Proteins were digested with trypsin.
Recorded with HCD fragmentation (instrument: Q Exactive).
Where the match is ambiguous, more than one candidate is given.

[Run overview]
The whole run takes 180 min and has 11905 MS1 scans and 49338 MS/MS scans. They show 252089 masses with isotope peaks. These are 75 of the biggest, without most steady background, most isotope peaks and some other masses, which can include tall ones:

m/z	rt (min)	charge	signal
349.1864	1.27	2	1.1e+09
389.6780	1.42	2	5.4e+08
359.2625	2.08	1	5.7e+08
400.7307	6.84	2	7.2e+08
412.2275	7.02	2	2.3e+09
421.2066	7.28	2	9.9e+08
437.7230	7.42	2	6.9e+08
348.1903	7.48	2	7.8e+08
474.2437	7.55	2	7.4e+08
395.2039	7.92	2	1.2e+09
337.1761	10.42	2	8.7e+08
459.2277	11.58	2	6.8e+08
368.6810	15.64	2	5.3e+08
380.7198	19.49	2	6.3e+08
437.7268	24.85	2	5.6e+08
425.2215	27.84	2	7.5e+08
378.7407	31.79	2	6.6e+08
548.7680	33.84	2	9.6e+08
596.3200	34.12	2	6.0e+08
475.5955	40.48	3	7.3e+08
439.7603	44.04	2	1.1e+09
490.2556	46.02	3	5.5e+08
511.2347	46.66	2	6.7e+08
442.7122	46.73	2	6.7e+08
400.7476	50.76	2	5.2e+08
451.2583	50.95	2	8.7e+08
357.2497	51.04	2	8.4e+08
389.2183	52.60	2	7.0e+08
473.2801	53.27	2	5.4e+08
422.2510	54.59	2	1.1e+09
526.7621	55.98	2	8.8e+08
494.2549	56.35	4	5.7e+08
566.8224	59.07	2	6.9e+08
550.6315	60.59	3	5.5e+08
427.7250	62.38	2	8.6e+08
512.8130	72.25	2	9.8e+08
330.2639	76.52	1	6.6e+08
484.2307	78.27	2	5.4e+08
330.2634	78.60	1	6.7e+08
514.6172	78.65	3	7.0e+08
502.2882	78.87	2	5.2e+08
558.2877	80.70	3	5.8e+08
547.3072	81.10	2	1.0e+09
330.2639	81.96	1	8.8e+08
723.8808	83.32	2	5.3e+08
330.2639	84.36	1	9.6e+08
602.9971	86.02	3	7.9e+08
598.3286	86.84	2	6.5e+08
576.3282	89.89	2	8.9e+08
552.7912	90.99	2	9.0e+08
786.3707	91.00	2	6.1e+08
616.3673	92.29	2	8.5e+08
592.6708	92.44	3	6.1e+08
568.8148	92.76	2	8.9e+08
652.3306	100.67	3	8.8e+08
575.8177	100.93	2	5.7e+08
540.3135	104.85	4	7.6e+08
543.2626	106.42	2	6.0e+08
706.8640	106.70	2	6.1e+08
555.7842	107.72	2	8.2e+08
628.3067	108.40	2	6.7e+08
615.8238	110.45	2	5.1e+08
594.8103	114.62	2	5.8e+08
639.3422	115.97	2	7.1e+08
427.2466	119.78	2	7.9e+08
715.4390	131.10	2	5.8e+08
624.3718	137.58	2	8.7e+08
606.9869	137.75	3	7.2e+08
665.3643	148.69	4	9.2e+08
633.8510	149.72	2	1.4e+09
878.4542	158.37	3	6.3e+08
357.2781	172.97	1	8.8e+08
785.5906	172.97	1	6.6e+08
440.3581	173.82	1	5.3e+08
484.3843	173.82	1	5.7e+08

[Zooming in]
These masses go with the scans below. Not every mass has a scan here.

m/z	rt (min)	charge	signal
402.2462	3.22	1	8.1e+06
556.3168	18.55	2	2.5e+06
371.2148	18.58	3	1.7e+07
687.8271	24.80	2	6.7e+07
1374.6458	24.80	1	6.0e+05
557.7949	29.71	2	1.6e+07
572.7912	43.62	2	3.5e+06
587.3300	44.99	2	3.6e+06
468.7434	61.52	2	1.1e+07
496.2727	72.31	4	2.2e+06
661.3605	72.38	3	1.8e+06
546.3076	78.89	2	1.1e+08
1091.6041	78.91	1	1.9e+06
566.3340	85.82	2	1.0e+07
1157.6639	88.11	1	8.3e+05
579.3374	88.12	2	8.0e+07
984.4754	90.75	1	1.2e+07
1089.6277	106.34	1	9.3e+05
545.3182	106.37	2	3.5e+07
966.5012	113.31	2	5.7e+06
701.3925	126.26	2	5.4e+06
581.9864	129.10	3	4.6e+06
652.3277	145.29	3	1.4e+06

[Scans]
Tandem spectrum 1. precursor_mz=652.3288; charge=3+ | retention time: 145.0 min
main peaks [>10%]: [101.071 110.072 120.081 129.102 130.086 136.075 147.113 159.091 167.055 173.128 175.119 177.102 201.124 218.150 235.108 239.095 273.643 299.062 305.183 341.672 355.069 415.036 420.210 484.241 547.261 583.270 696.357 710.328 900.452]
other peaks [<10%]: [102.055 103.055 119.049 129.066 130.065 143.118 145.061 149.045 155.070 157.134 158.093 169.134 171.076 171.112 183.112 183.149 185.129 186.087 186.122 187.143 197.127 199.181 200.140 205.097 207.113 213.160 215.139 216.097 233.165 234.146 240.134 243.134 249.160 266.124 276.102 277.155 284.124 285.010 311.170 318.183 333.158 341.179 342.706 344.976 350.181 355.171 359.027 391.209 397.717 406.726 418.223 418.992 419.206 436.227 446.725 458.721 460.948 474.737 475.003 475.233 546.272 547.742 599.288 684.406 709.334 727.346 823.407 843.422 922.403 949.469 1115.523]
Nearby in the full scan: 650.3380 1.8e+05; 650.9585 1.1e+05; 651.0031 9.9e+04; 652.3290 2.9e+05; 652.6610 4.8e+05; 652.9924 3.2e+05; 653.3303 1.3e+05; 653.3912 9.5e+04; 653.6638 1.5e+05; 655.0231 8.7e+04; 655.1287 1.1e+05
Peak labels: no ion series assigned
Peptide: not identified

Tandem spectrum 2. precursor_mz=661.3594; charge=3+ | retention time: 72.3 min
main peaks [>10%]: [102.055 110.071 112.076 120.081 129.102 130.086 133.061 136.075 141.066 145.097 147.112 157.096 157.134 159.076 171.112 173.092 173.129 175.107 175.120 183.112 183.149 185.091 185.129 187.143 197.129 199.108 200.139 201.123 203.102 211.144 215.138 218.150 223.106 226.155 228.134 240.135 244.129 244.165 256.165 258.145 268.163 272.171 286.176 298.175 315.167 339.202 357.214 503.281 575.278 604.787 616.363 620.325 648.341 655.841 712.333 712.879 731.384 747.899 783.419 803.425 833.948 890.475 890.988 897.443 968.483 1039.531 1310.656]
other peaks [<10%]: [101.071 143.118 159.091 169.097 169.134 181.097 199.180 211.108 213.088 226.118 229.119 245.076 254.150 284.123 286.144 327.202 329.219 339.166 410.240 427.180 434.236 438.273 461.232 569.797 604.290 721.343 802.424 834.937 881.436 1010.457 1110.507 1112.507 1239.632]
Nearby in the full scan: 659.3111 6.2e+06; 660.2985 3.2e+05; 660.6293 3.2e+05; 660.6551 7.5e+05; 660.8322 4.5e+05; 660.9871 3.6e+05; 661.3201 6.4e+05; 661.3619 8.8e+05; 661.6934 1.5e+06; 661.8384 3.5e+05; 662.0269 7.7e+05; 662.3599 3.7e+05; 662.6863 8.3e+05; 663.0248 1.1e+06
Peak labels: y1 +K (147.112), y2 +A (218.150), y5 +GGE (461.232), y6 +N (575.278), y7 +H (712.333), y8 +K[Carbamidomethyl] (897.443), y9 +A (968.483), y10 +A (1039.531), y11++ +V (569.797), y12 +T (1239.632), y12++ (620.325), y13 +A (1310.656), y13++ (655.841), y15++ +AI (747.899), y16++ +A (783.419), y17++ +T (833.948), y18++ +L (890.475), b2 +TT (203.102), y1-H2O (129.102), y1-NH3 (130.086), y2-H2O (200.139), y2-NH3 (201.123), b2-H2O (185.091), b3-H2O (298.175), a2 (175.107), internal-TAA-H2O (226.118), internal-TAA (244.129), internal-AAI (256.165), internal-LTA-H2O (268.163), internal-LTA (286.176), internal-AAIA (327.202), internal-LTAA (357.214), Imm-E (102.055), Imm-H (110.071)
Peptide: TTLTAAIATVAAK[Carbamidomethyl]HNGGEAK, probability 0.90

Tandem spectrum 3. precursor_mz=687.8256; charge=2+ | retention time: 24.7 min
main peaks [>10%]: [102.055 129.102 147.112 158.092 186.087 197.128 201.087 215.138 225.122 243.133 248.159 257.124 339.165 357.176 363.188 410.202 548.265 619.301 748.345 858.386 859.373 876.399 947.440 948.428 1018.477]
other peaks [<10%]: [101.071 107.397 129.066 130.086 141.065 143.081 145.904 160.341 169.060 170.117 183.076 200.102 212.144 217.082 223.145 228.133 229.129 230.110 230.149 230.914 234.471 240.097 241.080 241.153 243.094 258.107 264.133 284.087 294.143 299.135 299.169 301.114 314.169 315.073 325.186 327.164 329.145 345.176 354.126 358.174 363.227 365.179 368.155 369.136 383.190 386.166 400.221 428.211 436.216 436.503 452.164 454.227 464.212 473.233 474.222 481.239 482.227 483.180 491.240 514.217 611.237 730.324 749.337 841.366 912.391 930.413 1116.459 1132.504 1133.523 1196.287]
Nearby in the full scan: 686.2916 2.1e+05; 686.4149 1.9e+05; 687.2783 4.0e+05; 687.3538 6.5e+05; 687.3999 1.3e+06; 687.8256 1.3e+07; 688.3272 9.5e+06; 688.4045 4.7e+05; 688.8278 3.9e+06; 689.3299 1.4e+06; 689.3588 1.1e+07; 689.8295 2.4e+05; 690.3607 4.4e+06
Peak labels: y1 +K (147.112), y2 +T (248.159), y3 +D (363.188), y4 +Q (491.240), y5 +G (548.265), y6 +A (619.301), y7 +E (748.345), y8 +Q (876.399), y9 +A (947.440), y9++ (474.222), y10 +A (1018.477), b2 +EL (243.133), b3 +N (357.176), b4 +A (428.211), y1-H2O (129.102), y1-NH3 (130.086), y2-H2O (230.149), y3-H2O (345.176), y4-H2O (473.233), y8-H2O (858.386), y8-NH3 (859.373), y9-NH3 (930.413), b2-H2O (225.122), b3-H2O (339.165), b4-H2O (410.202), b5-H2O (481.239), b5-NH3 (482.227), a1 (102.055), a2 (215.138), internal-AG (129.066), internal-AA (143.081), internal-NA-CO (158.092), internal-EA-H2O (183.076), internal-NA (186.087), internal-AQ (200.102), internal-EA (201.087), internal-DT (217.082), internal-LN (228.133), internal-QE-CO (230.110), internal-QE-H2O (240.097), internal-NAA (257.124), internal-QE (258.107), internal-LNA (299.169), internal-GQD (301.114), internal-AQE (329.145), internal-QEAG (386.166), Imm-Q (101.071)
Peptide: ELNAAQEAGQDTK, probability 0.99

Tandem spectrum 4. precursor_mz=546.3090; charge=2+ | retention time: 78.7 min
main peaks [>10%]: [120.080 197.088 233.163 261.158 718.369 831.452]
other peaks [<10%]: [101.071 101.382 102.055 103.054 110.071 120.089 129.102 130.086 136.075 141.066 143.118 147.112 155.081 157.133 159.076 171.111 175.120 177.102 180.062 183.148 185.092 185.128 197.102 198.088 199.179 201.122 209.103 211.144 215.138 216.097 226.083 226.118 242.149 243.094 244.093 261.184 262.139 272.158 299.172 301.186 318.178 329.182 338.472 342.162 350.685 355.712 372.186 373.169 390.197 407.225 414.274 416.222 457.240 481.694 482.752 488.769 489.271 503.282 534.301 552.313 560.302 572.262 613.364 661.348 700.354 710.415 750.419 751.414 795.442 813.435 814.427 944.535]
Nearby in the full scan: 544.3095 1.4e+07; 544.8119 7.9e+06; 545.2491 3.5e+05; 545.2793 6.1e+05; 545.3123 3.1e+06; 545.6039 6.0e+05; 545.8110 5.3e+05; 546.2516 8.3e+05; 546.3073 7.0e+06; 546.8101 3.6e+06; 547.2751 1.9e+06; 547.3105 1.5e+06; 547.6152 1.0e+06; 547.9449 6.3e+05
Peak labels: y1 +K (147.112), y2 +D (262.139), y3 +Q (390.197), y4 +L (503.282), y5 +G (560.302), y6 +T (661.348), y7 +G (718.369), y8 +I (831.452), y9 +L (944.535), b2 +FL (261.158), y1-H2O (129.102), y1-NH3 (130.086), y3-H2O (372.186), y3-NH3 (373.169), y7-H2O (700.354), y7-H2O++ (350.685), y8-NH3 (814.427), y8-H2O++ (407.225), a2 (233.163), internal-GT-H2O (141.066), internal-IG-CO (143.118), internal-GT (159.076), internal-IG (171.111), internal-GTG-H2O (198.088), internal-GTG (216.097), internal-LQ (242.149), internal-QD (244.093), internal-IGT (272.158), internal-GLQ (299.172), internal-IGTG (329.182), Imm-Q (101.071), Imm-F (120.080)
Peptide: FLIGTGLQDK, probability 0.99

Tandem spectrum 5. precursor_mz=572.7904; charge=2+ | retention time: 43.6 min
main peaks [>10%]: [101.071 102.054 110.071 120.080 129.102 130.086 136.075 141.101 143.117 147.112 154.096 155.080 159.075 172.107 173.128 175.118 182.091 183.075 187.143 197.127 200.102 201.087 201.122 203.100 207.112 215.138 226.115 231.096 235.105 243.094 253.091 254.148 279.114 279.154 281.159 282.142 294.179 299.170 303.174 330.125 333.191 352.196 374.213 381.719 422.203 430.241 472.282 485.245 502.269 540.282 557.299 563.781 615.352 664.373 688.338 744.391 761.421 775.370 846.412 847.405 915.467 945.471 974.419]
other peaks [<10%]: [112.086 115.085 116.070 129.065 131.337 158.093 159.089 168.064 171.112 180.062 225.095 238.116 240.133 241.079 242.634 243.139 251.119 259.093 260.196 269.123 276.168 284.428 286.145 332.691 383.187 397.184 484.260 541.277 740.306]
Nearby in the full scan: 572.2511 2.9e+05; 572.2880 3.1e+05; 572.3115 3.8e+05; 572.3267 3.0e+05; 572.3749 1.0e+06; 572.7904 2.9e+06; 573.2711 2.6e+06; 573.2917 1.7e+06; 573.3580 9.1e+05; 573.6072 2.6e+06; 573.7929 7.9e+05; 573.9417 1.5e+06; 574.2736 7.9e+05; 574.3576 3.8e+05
Peak labels: y1 +R (175.118), y5 (557.299), y5++ (279.154), y6 +M (688.338), y7 +S (775.370), y8 +A (846.412), y9 +V (945.471), b2 +QA (200.102), b3 +V (299.170), y1-NH3 (158.093), y2-H2O (286.145), b2-H2O (182.091), b2-NH3 (183.075), b3-H2O (281.159), b3-NH3 (282.142), b4-H2O (352.196), a1 (101.071), a2 (172.107), parent-H2O++ (563.781), internal-PGV (254.148), internal-PGVE (383.187), Imm-E (102.054), Imm-R-NH3 (112.086)
Peptide: QAVASMPGVER, probability 0.98

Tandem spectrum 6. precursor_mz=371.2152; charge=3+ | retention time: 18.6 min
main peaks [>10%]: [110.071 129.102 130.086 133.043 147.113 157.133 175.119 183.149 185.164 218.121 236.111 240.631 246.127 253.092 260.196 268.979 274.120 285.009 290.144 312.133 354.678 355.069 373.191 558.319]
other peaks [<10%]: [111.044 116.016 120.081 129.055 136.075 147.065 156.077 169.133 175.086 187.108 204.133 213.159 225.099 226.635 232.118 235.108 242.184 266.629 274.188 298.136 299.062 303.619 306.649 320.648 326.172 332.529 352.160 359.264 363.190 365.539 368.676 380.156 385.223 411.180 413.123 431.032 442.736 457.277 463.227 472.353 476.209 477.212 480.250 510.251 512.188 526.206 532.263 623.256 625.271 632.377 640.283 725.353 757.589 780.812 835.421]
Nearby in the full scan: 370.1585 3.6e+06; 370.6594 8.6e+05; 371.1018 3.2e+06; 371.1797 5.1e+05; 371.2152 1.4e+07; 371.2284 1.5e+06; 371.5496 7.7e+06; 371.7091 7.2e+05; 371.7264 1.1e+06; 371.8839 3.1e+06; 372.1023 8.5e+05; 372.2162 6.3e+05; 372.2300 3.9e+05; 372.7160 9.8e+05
Peak labels: y1 +K (147.113), y2 +I (260.196), y3 +V (359.264), y4 +I (472.353), y5 +C[Carbamidomethyl] (632.377), y6++ +H (385.223), y7++ +D (442.736), b4 (480.250), b4++ (240.631), b5 +C[Carbamidomethyl] (640.283), b5++ (320.648), y1-H2O (129.102), y1-NH3 (130.086), y2-H2O (242.184), b3-NH3 (326.172), b4-NH3 (463.227), b4-NH3++ (232.118), b5-NH3 (623.256), b5-NH3++ (312.133), b6-NH3++ (368.676), b7-NH3 (835.421), parent-NH3+++ (365.539), internal-VDH (352.160), internal-C[Carbamidomethyl]IV (373.191), internal-HC[Carbamidomethyl]I (411.180), internal-DHC[Carbamidomethyl] (413.123), internal-HC[Carbamidomethyl]IV (510.251), internal-VDHC[Carbamidomethyl] (512.188), internal-DHC[Carbamidomethyl]I (526.206), Imm-H (110.071), Imm-C(cam) (133.043)
Peptide: KVDHC[Carbamidomethyl]IVIK, probability 0.99

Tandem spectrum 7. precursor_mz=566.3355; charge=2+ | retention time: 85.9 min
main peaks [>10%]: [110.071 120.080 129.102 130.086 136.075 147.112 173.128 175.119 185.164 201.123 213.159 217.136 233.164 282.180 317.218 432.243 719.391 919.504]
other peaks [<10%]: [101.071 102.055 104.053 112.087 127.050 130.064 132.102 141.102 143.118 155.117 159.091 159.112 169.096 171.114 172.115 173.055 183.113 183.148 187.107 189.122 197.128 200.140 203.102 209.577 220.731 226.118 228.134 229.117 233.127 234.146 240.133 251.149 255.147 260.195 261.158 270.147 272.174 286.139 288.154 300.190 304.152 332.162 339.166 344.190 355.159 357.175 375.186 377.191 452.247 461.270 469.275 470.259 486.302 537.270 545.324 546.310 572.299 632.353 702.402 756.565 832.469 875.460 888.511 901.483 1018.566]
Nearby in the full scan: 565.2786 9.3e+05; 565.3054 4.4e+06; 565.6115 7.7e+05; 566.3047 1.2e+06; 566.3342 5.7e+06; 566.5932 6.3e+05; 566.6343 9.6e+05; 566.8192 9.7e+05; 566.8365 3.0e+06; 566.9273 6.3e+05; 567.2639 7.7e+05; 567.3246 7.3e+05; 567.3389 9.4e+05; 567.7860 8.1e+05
Peak labels: y1 +K (147.112), y2 +L (260.195), y6 (719.391), y7 +L (832.469), y8 +S (919.504), y9 +V (1018.566), b2 +IV (213.159), b3 +S (300.190), y1-H2O (129.102), y1-NH3 (130.086), b3-H2O (282.180), a2 (185.164), Imm-E (102.055)
Peptide: IVSLKEDSLK, probability 0.85

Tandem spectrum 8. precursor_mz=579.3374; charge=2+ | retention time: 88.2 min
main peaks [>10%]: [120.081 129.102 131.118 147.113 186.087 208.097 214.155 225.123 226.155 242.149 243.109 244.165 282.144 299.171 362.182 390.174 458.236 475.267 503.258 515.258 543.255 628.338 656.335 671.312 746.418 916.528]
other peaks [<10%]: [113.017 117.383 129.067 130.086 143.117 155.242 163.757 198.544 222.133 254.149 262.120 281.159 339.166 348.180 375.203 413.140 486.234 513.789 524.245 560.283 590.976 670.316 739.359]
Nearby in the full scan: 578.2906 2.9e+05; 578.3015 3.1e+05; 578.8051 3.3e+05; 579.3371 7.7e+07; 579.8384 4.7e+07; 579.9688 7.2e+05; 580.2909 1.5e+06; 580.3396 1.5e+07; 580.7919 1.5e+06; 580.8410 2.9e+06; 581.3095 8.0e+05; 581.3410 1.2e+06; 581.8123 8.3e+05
Peak labels: y1 +K (147.113), y2 +P (244.165), y7 (746.418), y9 +GI (916.528), b2 +IQ (242.149), b3 +G (299.171), y1-H2O (129.102), y1-NH3 (130.086), y2-H2O (226.155), b2-NH3 (225.123), b3-H2O (281.159), b3-NH3 (282.144), a2 (214.155), internal-GA (129.067), internal-QG (186.087), internal-GAN (243.109), internal-NF (262.120), internal-NFI (375.203), internal-GANF (390.174), Imm-F (120.081)
Peptide: IQGIGANFIPK, probability 0.99

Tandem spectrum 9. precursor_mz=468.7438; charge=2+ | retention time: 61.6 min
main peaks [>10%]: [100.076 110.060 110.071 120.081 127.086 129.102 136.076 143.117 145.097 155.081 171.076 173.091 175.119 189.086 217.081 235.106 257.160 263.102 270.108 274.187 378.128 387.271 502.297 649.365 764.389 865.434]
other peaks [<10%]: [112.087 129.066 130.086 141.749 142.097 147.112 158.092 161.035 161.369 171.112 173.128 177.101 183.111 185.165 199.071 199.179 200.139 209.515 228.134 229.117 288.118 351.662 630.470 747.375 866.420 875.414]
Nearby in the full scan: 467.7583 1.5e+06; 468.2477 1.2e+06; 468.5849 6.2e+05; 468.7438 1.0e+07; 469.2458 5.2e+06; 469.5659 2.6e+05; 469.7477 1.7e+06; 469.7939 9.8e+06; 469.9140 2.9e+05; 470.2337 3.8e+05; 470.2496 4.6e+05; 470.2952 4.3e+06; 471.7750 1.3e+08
Peak labels: y1 +R (175.119), y2 +V (274.187), y3 +I (387.271), y4 +D (502.297), y5 +F (649.365), y6 +D (764.389), y7 +T (865.434), b2 +AT (173.091), b3 +D (288.118), y1-NH3 (158.092), y2-NH3 (257.160), b2-H2O (155.081), b3-H2O (270.108), a2 (145.097), internal-TD-CO (189.086), internal-TD-H2O (199.071), internal-TD (217.081), internal-DI (229.117), internal-DF-CO (235.106), internal-DF (263.102), internal-DFD (378.128), Imm-R-NH3 (112.087), Imm-F (120.081)
Peptide: ATDFDIVR, probability 0.99

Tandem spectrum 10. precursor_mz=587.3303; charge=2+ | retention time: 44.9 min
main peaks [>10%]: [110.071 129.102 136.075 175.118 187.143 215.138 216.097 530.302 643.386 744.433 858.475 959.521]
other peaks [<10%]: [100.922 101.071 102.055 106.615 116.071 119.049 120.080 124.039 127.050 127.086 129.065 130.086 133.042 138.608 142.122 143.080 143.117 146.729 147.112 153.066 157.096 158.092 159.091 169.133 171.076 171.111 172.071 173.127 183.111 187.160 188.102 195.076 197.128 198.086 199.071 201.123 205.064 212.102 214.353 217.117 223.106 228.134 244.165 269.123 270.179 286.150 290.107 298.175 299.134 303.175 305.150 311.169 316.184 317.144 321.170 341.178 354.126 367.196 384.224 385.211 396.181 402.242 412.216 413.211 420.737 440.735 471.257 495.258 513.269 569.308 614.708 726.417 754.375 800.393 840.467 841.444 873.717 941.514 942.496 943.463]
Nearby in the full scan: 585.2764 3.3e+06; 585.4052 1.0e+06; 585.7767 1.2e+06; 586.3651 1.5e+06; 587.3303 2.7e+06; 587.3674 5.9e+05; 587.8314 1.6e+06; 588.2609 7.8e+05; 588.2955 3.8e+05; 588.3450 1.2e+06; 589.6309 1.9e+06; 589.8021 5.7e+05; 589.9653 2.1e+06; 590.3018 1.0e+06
Peak labels: y1 +R (175.118), y2 +Q (303.175), y3 +V (402.242), y4 +Q (530.302), y5 +I (643.386), y6 +T (744.433), y7 +N (858.475), y8 +T (959.521), b2 +TL (215.138), b3 +T (316.184), y1-NH3 (158.092), y2-NH3 (286.150), y6-H2O (726.417), y7-H2O (840.467), y7-NH3 (841.444), y7-H2O++ (420.737), y8-H2O (941.514), y8-NH3 (942.496), y8-H2O++ (471.257), b2-H2O (197.128), b3-H2O (298.175), b4-H2O (412.216), b5-H2O (513.269), a2 (187.143), internal-TN-CO (188.102), internal-TN-H2O (198.086), internal-TN (216.097), internal-QV (228.134), internal-TNT-H2O (299.134), internal-TNT (317.144), Imm-Q (101.071)
Peptide: TLTNTIQVQR, probability 0.99

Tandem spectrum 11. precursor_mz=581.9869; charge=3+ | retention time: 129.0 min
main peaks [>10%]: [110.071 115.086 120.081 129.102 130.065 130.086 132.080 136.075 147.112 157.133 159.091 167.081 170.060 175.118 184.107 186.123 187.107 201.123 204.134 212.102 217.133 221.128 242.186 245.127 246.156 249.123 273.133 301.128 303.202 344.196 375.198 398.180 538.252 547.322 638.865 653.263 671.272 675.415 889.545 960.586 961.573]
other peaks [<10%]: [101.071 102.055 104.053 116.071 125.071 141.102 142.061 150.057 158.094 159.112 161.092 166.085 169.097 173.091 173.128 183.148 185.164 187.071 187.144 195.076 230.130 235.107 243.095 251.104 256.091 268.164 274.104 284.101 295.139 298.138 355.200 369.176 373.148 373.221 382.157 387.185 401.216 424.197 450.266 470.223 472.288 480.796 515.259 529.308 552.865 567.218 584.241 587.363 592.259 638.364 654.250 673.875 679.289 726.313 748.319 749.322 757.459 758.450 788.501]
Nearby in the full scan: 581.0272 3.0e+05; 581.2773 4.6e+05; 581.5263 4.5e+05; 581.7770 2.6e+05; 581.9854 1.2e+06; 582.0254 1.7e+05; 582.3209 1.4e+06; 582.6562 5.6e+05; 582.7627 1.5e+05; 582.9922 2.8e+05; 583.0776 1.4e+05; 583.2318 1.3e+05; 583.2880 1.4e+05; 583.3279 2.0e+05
Peak labels: y1 +K (147.112), y2 +G (204.134), y3 +V (303.202), y4 +F (450.266), y5 +P (547.322), y6 +K (675.415), y7 +L (788.501), y8 +T (889.545), y9 +A (960.586), y9++ (480.796), y12++ +DSL (638.364), y13++ +A (673.875), b2 +PN (212.102), b3 +W (398.180), b5 +AD (584.241), b6 +S (671.272), y1-H2O (129.102), y1-NH3 (130.086), y2-H2O (186.123), y2-NH3 (187.107), y9-NH3++ (472.288), b2-NH3 (195.076), b5-NH3 (567.218), b6-H2O (653.263), b6-NH3 (654.250), a2 (184.107), internal-AT (173.091), internal-SL-CO (173.128), internal-AD (187.071), internal-SL (201.123), internal-PF-CO (217.133), internal-LK (242.186), internal-PF (245.127), internal-ADS-H2O (256.091), internal-NW-CO (273.133), internal-ADS (274.104), internal-NW (301.128), internal-PFV (344.196), internal-WAD (373.148), internal-KPF (373.221), internal-ADSL (387.185), internal-PFVG (401.216), Imm-F (120.081), Imm-W (159.091)
Peptide: PNWADSLATLKPFVGK, probability 0.99

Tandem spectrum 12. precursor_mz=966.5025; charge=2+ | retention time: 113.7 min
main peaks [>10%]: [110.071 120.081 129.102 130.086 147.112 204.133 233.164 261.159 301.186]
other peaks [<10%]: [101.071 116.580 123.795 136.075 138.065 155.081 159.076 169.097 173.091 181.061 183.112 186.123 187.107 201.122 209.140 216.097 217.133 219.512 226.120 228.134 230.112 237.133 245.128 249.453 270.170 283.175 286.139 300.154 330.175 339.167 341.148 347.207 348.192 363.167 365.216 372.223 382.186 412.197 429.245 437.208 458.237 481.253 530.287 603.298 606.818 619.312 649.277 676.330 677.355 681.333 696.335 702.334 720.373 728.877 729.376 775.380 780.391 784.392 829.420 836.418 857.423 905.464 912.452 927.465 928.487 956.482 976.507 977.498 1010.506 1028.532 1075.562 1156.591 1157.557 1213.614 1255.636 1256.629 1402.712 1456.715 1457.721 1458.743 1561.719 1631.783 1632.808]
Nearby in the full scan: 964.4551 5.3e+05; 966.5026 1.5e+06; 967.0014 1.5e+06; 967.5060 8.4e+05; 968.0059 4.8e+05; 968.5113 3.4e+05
Peak labels: y1 +K (147.112), y2 +G (204.133), y3 +P (301.186), y4 +A (372.223), y5 +G (429.245), y6 +T (530.287), y7 +F (677.355), y9 +EV (905.464), y10 +A (976.507), y11 +V (1075.562), y12++ +H (606.818), y14++ +PF (728.877), y16++ +SQ (836.418), b2 +FL (261.159), b3 +S (348.192), b6 +QPF (720.373), b7 +H (857.423), b8 +V (956.482), b10 +AE (1156.591), b11 +V (1255.636), b12 +F (1402.712), y1-H2O (129.102), y1-NH3 (130.086), y2-H2O (186.123), y2-NH3 (187.107), y3-H2O (283.175), y15-NH3++ (784.392), b3-H2O (330.175), b4-H2O (458.237), b9-NH3 (1010.506), b11-H2O++ (619.312), a2 (233.164), internal-PG (155.081), internal-TG (159.076), internal-AP (169.097), internal-LS-H2O (183.112), internal-LS (201.122), internal-HV-CO (209.140), internal-SQ (216.097), internal-PF-CO (217.133), internal-QP (226.120), internal-TGA (230.112), internal-HV (237.133), internal-PF (245.128), internal-VAE (300.154), internal-PFH (382.186), internal-PFHV (481.253), internal-PFHVAE (681.333), Imm-Q (101.071), Imm-H (110.071), Imm-F (120.081), y14++ M+1 (729.376), b11 M+1 (1256.629)
Peptide: FLSQPFHVAEVFTGAPGK, probability 0.99

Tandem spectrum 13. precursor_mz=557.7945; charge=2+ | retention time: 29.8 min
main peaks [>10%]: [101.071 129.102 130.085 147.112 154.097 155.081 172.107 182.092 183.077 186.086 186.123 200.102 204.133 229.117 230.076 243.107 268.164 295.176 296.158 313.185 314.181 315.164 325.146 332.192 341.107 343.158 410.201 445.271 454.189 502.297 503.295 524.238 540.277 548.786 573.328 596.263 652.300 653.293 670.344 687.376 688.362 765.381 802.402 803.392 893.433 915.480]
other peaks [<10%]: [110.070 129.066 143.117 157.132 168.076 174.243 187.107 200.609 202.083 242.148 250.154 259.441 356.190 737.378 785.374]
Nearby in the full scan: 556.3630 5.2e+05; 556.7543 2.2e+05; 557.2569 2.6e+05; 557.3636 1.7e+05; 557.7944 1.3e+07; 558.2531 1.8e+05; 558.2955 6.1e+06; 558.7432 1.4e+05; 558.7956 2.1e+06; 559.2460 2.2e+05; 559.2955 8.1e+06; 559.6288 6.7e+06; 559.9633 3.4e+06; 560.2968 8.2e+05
Peak labels: y1 +K (147.112), y2 +G (204.133), y3 +Q (332.192), y4 +L (445.271), y5 +G (502.297), y6 +A (573.328), y7 +N (687.376), y8 +D (802.402), y9 +L (915.480), b2 +QA (200.102), b3 +L (313.185), y1-H2O (129.102), y1-NH3 (130.085), y2-H2O (186.123), y2-NH3 (187.107), y3-H2O (314.181), y3-NH3 (315.164), y7-NH3 (670.344), y8-NH3 (785.374), b2-H2O (182.092), b2-NH3 (183.077), b3-H2O (295.176), b3-NH3 (296.158), b4-H2O (410.201), b5-H2O (524.238), b6-NH3 (596.263), b7-H2O (652.300), b7-NH3 (653.293), b8-H2O (765.381), b9-H2O (893.433), a1 (101.071), a2 (172.107), parent-H2O++ (548.786), internal-AG (129.066), internal-NA (186.086), internal-DN-CO (202.083), internal-LD (229.117), internal-DN (230.076), internal-LQ (242.148), internal-NAG (243.107), internal-LDN (343.158), internal-NAGL (356.190)
Peptide: QALDNAGLQGK, probability 0.99

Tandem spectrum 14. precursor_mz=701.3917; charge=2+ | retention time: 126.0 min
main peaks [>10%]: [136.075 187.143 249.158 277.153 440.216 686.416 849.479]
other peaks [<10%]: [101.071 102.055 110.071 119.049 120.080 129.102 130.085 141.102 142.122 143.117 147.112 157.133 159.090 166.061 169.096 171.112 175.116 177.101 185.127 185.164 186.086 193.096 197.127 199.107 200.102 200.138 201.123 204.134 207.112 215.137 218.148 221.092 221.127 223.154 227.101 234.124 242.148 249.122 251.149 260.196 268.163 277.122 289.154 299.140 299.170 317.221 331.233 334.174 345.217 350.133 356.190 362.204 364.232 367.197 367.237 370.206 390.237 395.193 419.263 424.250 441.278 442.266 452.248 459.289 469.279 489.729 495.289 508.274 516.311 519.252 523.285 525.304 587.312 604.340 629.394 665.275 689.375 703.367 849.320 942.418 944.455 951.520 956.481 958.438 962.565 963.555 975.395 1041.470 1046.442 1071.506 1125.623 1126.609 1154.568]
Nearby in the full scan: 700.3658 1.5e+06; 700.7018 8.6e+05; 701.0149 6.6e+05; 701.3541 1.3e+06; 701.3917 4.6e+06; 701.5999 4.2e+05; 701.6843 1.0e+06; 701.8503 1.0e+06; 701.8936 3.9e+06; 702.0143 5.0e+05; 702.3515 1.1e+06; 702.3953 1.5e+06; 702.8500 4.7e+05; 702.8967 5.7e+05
Peak labels: y1 +K (147.112), y2 +A (218.148), y3 +L (331.233), y4 +Q (459.289), y5 +G (516.311), y6 +L (629.394), y7 +G (686.416), y8 +Y (849.479), y9 +L (962.565), y10 +Y (1125.623), b2 +YL (277.153), b3 +Y (440.216), y1-H2O (129.102), y1-NH3 (130.085), y2-H2O (200.138), y2-NH3 (201.123), y4-H2O (441.278), y4-NH3 (442.266), a2 (249.158), internal-GL-CO (143.117), internal-LA-CO (157.133), internal-GL (171.112), internal-LA (185.127), internal-GQ (186.086), internal-YG-CO (193.096), internal-YG (221.092), internal-QL (242.148), internal-LGQ (299.170), internal-LYG (334.174), internal-GLGQ (356.190), internal-GQLA (370.206), internal-LYL (390.237), Imm-Q (101.071), Imm-Y (136.075)
Peptide: YLYLYGLGQLAK, probability 0.99

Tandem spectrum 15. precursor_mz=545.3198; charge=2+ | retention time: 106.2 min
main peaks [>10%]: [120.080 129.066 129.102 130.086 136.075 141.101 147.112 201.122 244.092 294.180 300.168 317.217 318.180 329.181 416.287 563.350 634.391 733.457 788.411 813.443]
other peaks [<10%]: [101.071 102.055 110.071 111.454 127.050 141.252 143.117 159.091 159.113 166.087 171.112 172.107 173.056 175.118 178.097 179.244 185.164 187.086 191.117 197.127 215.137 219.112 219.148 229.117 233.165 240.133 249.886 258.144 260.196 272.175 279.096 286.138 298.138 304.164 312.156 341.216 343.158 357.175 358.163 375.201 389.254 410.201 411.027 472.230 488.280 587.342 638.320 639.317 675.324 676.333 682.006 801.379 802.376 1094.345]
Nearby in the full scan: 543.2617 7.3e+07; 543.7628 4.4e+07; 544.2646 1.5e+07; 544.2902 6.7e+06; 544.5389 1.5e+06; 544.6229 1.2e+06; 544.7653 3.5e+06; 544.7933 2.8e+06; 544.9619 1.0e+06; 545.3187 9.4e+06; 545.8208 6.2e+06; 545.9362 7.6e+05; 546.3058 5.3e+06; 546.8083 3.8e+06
Peak labels: y1 +K (147.112), y2 +L (260.196), y3 +G (317.217), y4 +V (416.287), y5 +F (563.350), y6 +A (634.391), y7 +V (733.457), b2 +AG (129.066), b3 +D (244.092), b4 +I (357.175), y1-H2O (129.102), y1-NH3 (130.086), a2 (101.071), a4 (329.181), internal-VA-CO (143.117), internal-VA (171.112), internal-GD (173.056), internal-AF-CO (191.117), internal-DI-CO (201.122), internal-AF (219.112), internal-DI (229.117), internal-GDI (286.138), internal-FVG (304.164), internal-VAF (318.180), internal-AFVG (375.201), Imm-F (120.080)
Peptide: AGDIVAFVGLK, probability 0.99

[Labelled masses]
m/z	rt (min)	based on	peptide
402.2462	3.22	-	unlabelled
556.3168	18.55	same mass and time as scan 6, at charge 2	KVDHC[Carbamidomethyl]IVIK
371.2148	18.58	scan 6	KVDHC[Carbamidomethyl]IVIK
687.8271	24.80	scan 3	ELNAAQEAGQDTK
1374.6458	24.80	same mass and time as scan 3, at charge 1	ELNAAQEAGQDTK
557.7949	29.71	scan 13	QALDNAGLQGK
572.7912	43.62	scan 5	QAVASMPGVER
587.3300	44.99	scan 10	TLTNTIQVQR
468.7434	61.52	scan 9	ATDFDIVR
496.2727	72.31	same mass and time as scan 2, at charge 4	TTLTAAIATVAAK[Carbamidomethyl]HNGGEAK
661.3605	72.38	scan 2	TTLTAAIATVAAK[Carbamidomethyl]HNGGEAK
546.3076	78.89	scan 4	FLIGTGLQDK
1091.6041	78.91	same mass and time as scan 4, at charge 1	FLIGTGLQDK
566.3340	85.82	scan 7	IVSLKEDSLK
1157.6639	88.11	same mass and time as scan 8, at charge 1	IQGIGANFIPK
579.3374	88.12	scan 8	IQGIGANFIPK
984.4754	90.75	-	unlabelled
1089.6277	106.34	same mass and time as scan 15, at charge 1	AGDIVAFVGLK
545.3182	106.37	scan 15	AGDIVAFVGLK
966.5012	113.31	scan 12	FLSQPFHVAEVFTGAPGK
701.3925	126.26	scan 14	YLYLYGLGQLAK
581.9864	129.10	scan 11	PNWADSLATLKPFVGK
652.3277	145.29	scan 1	unlabelled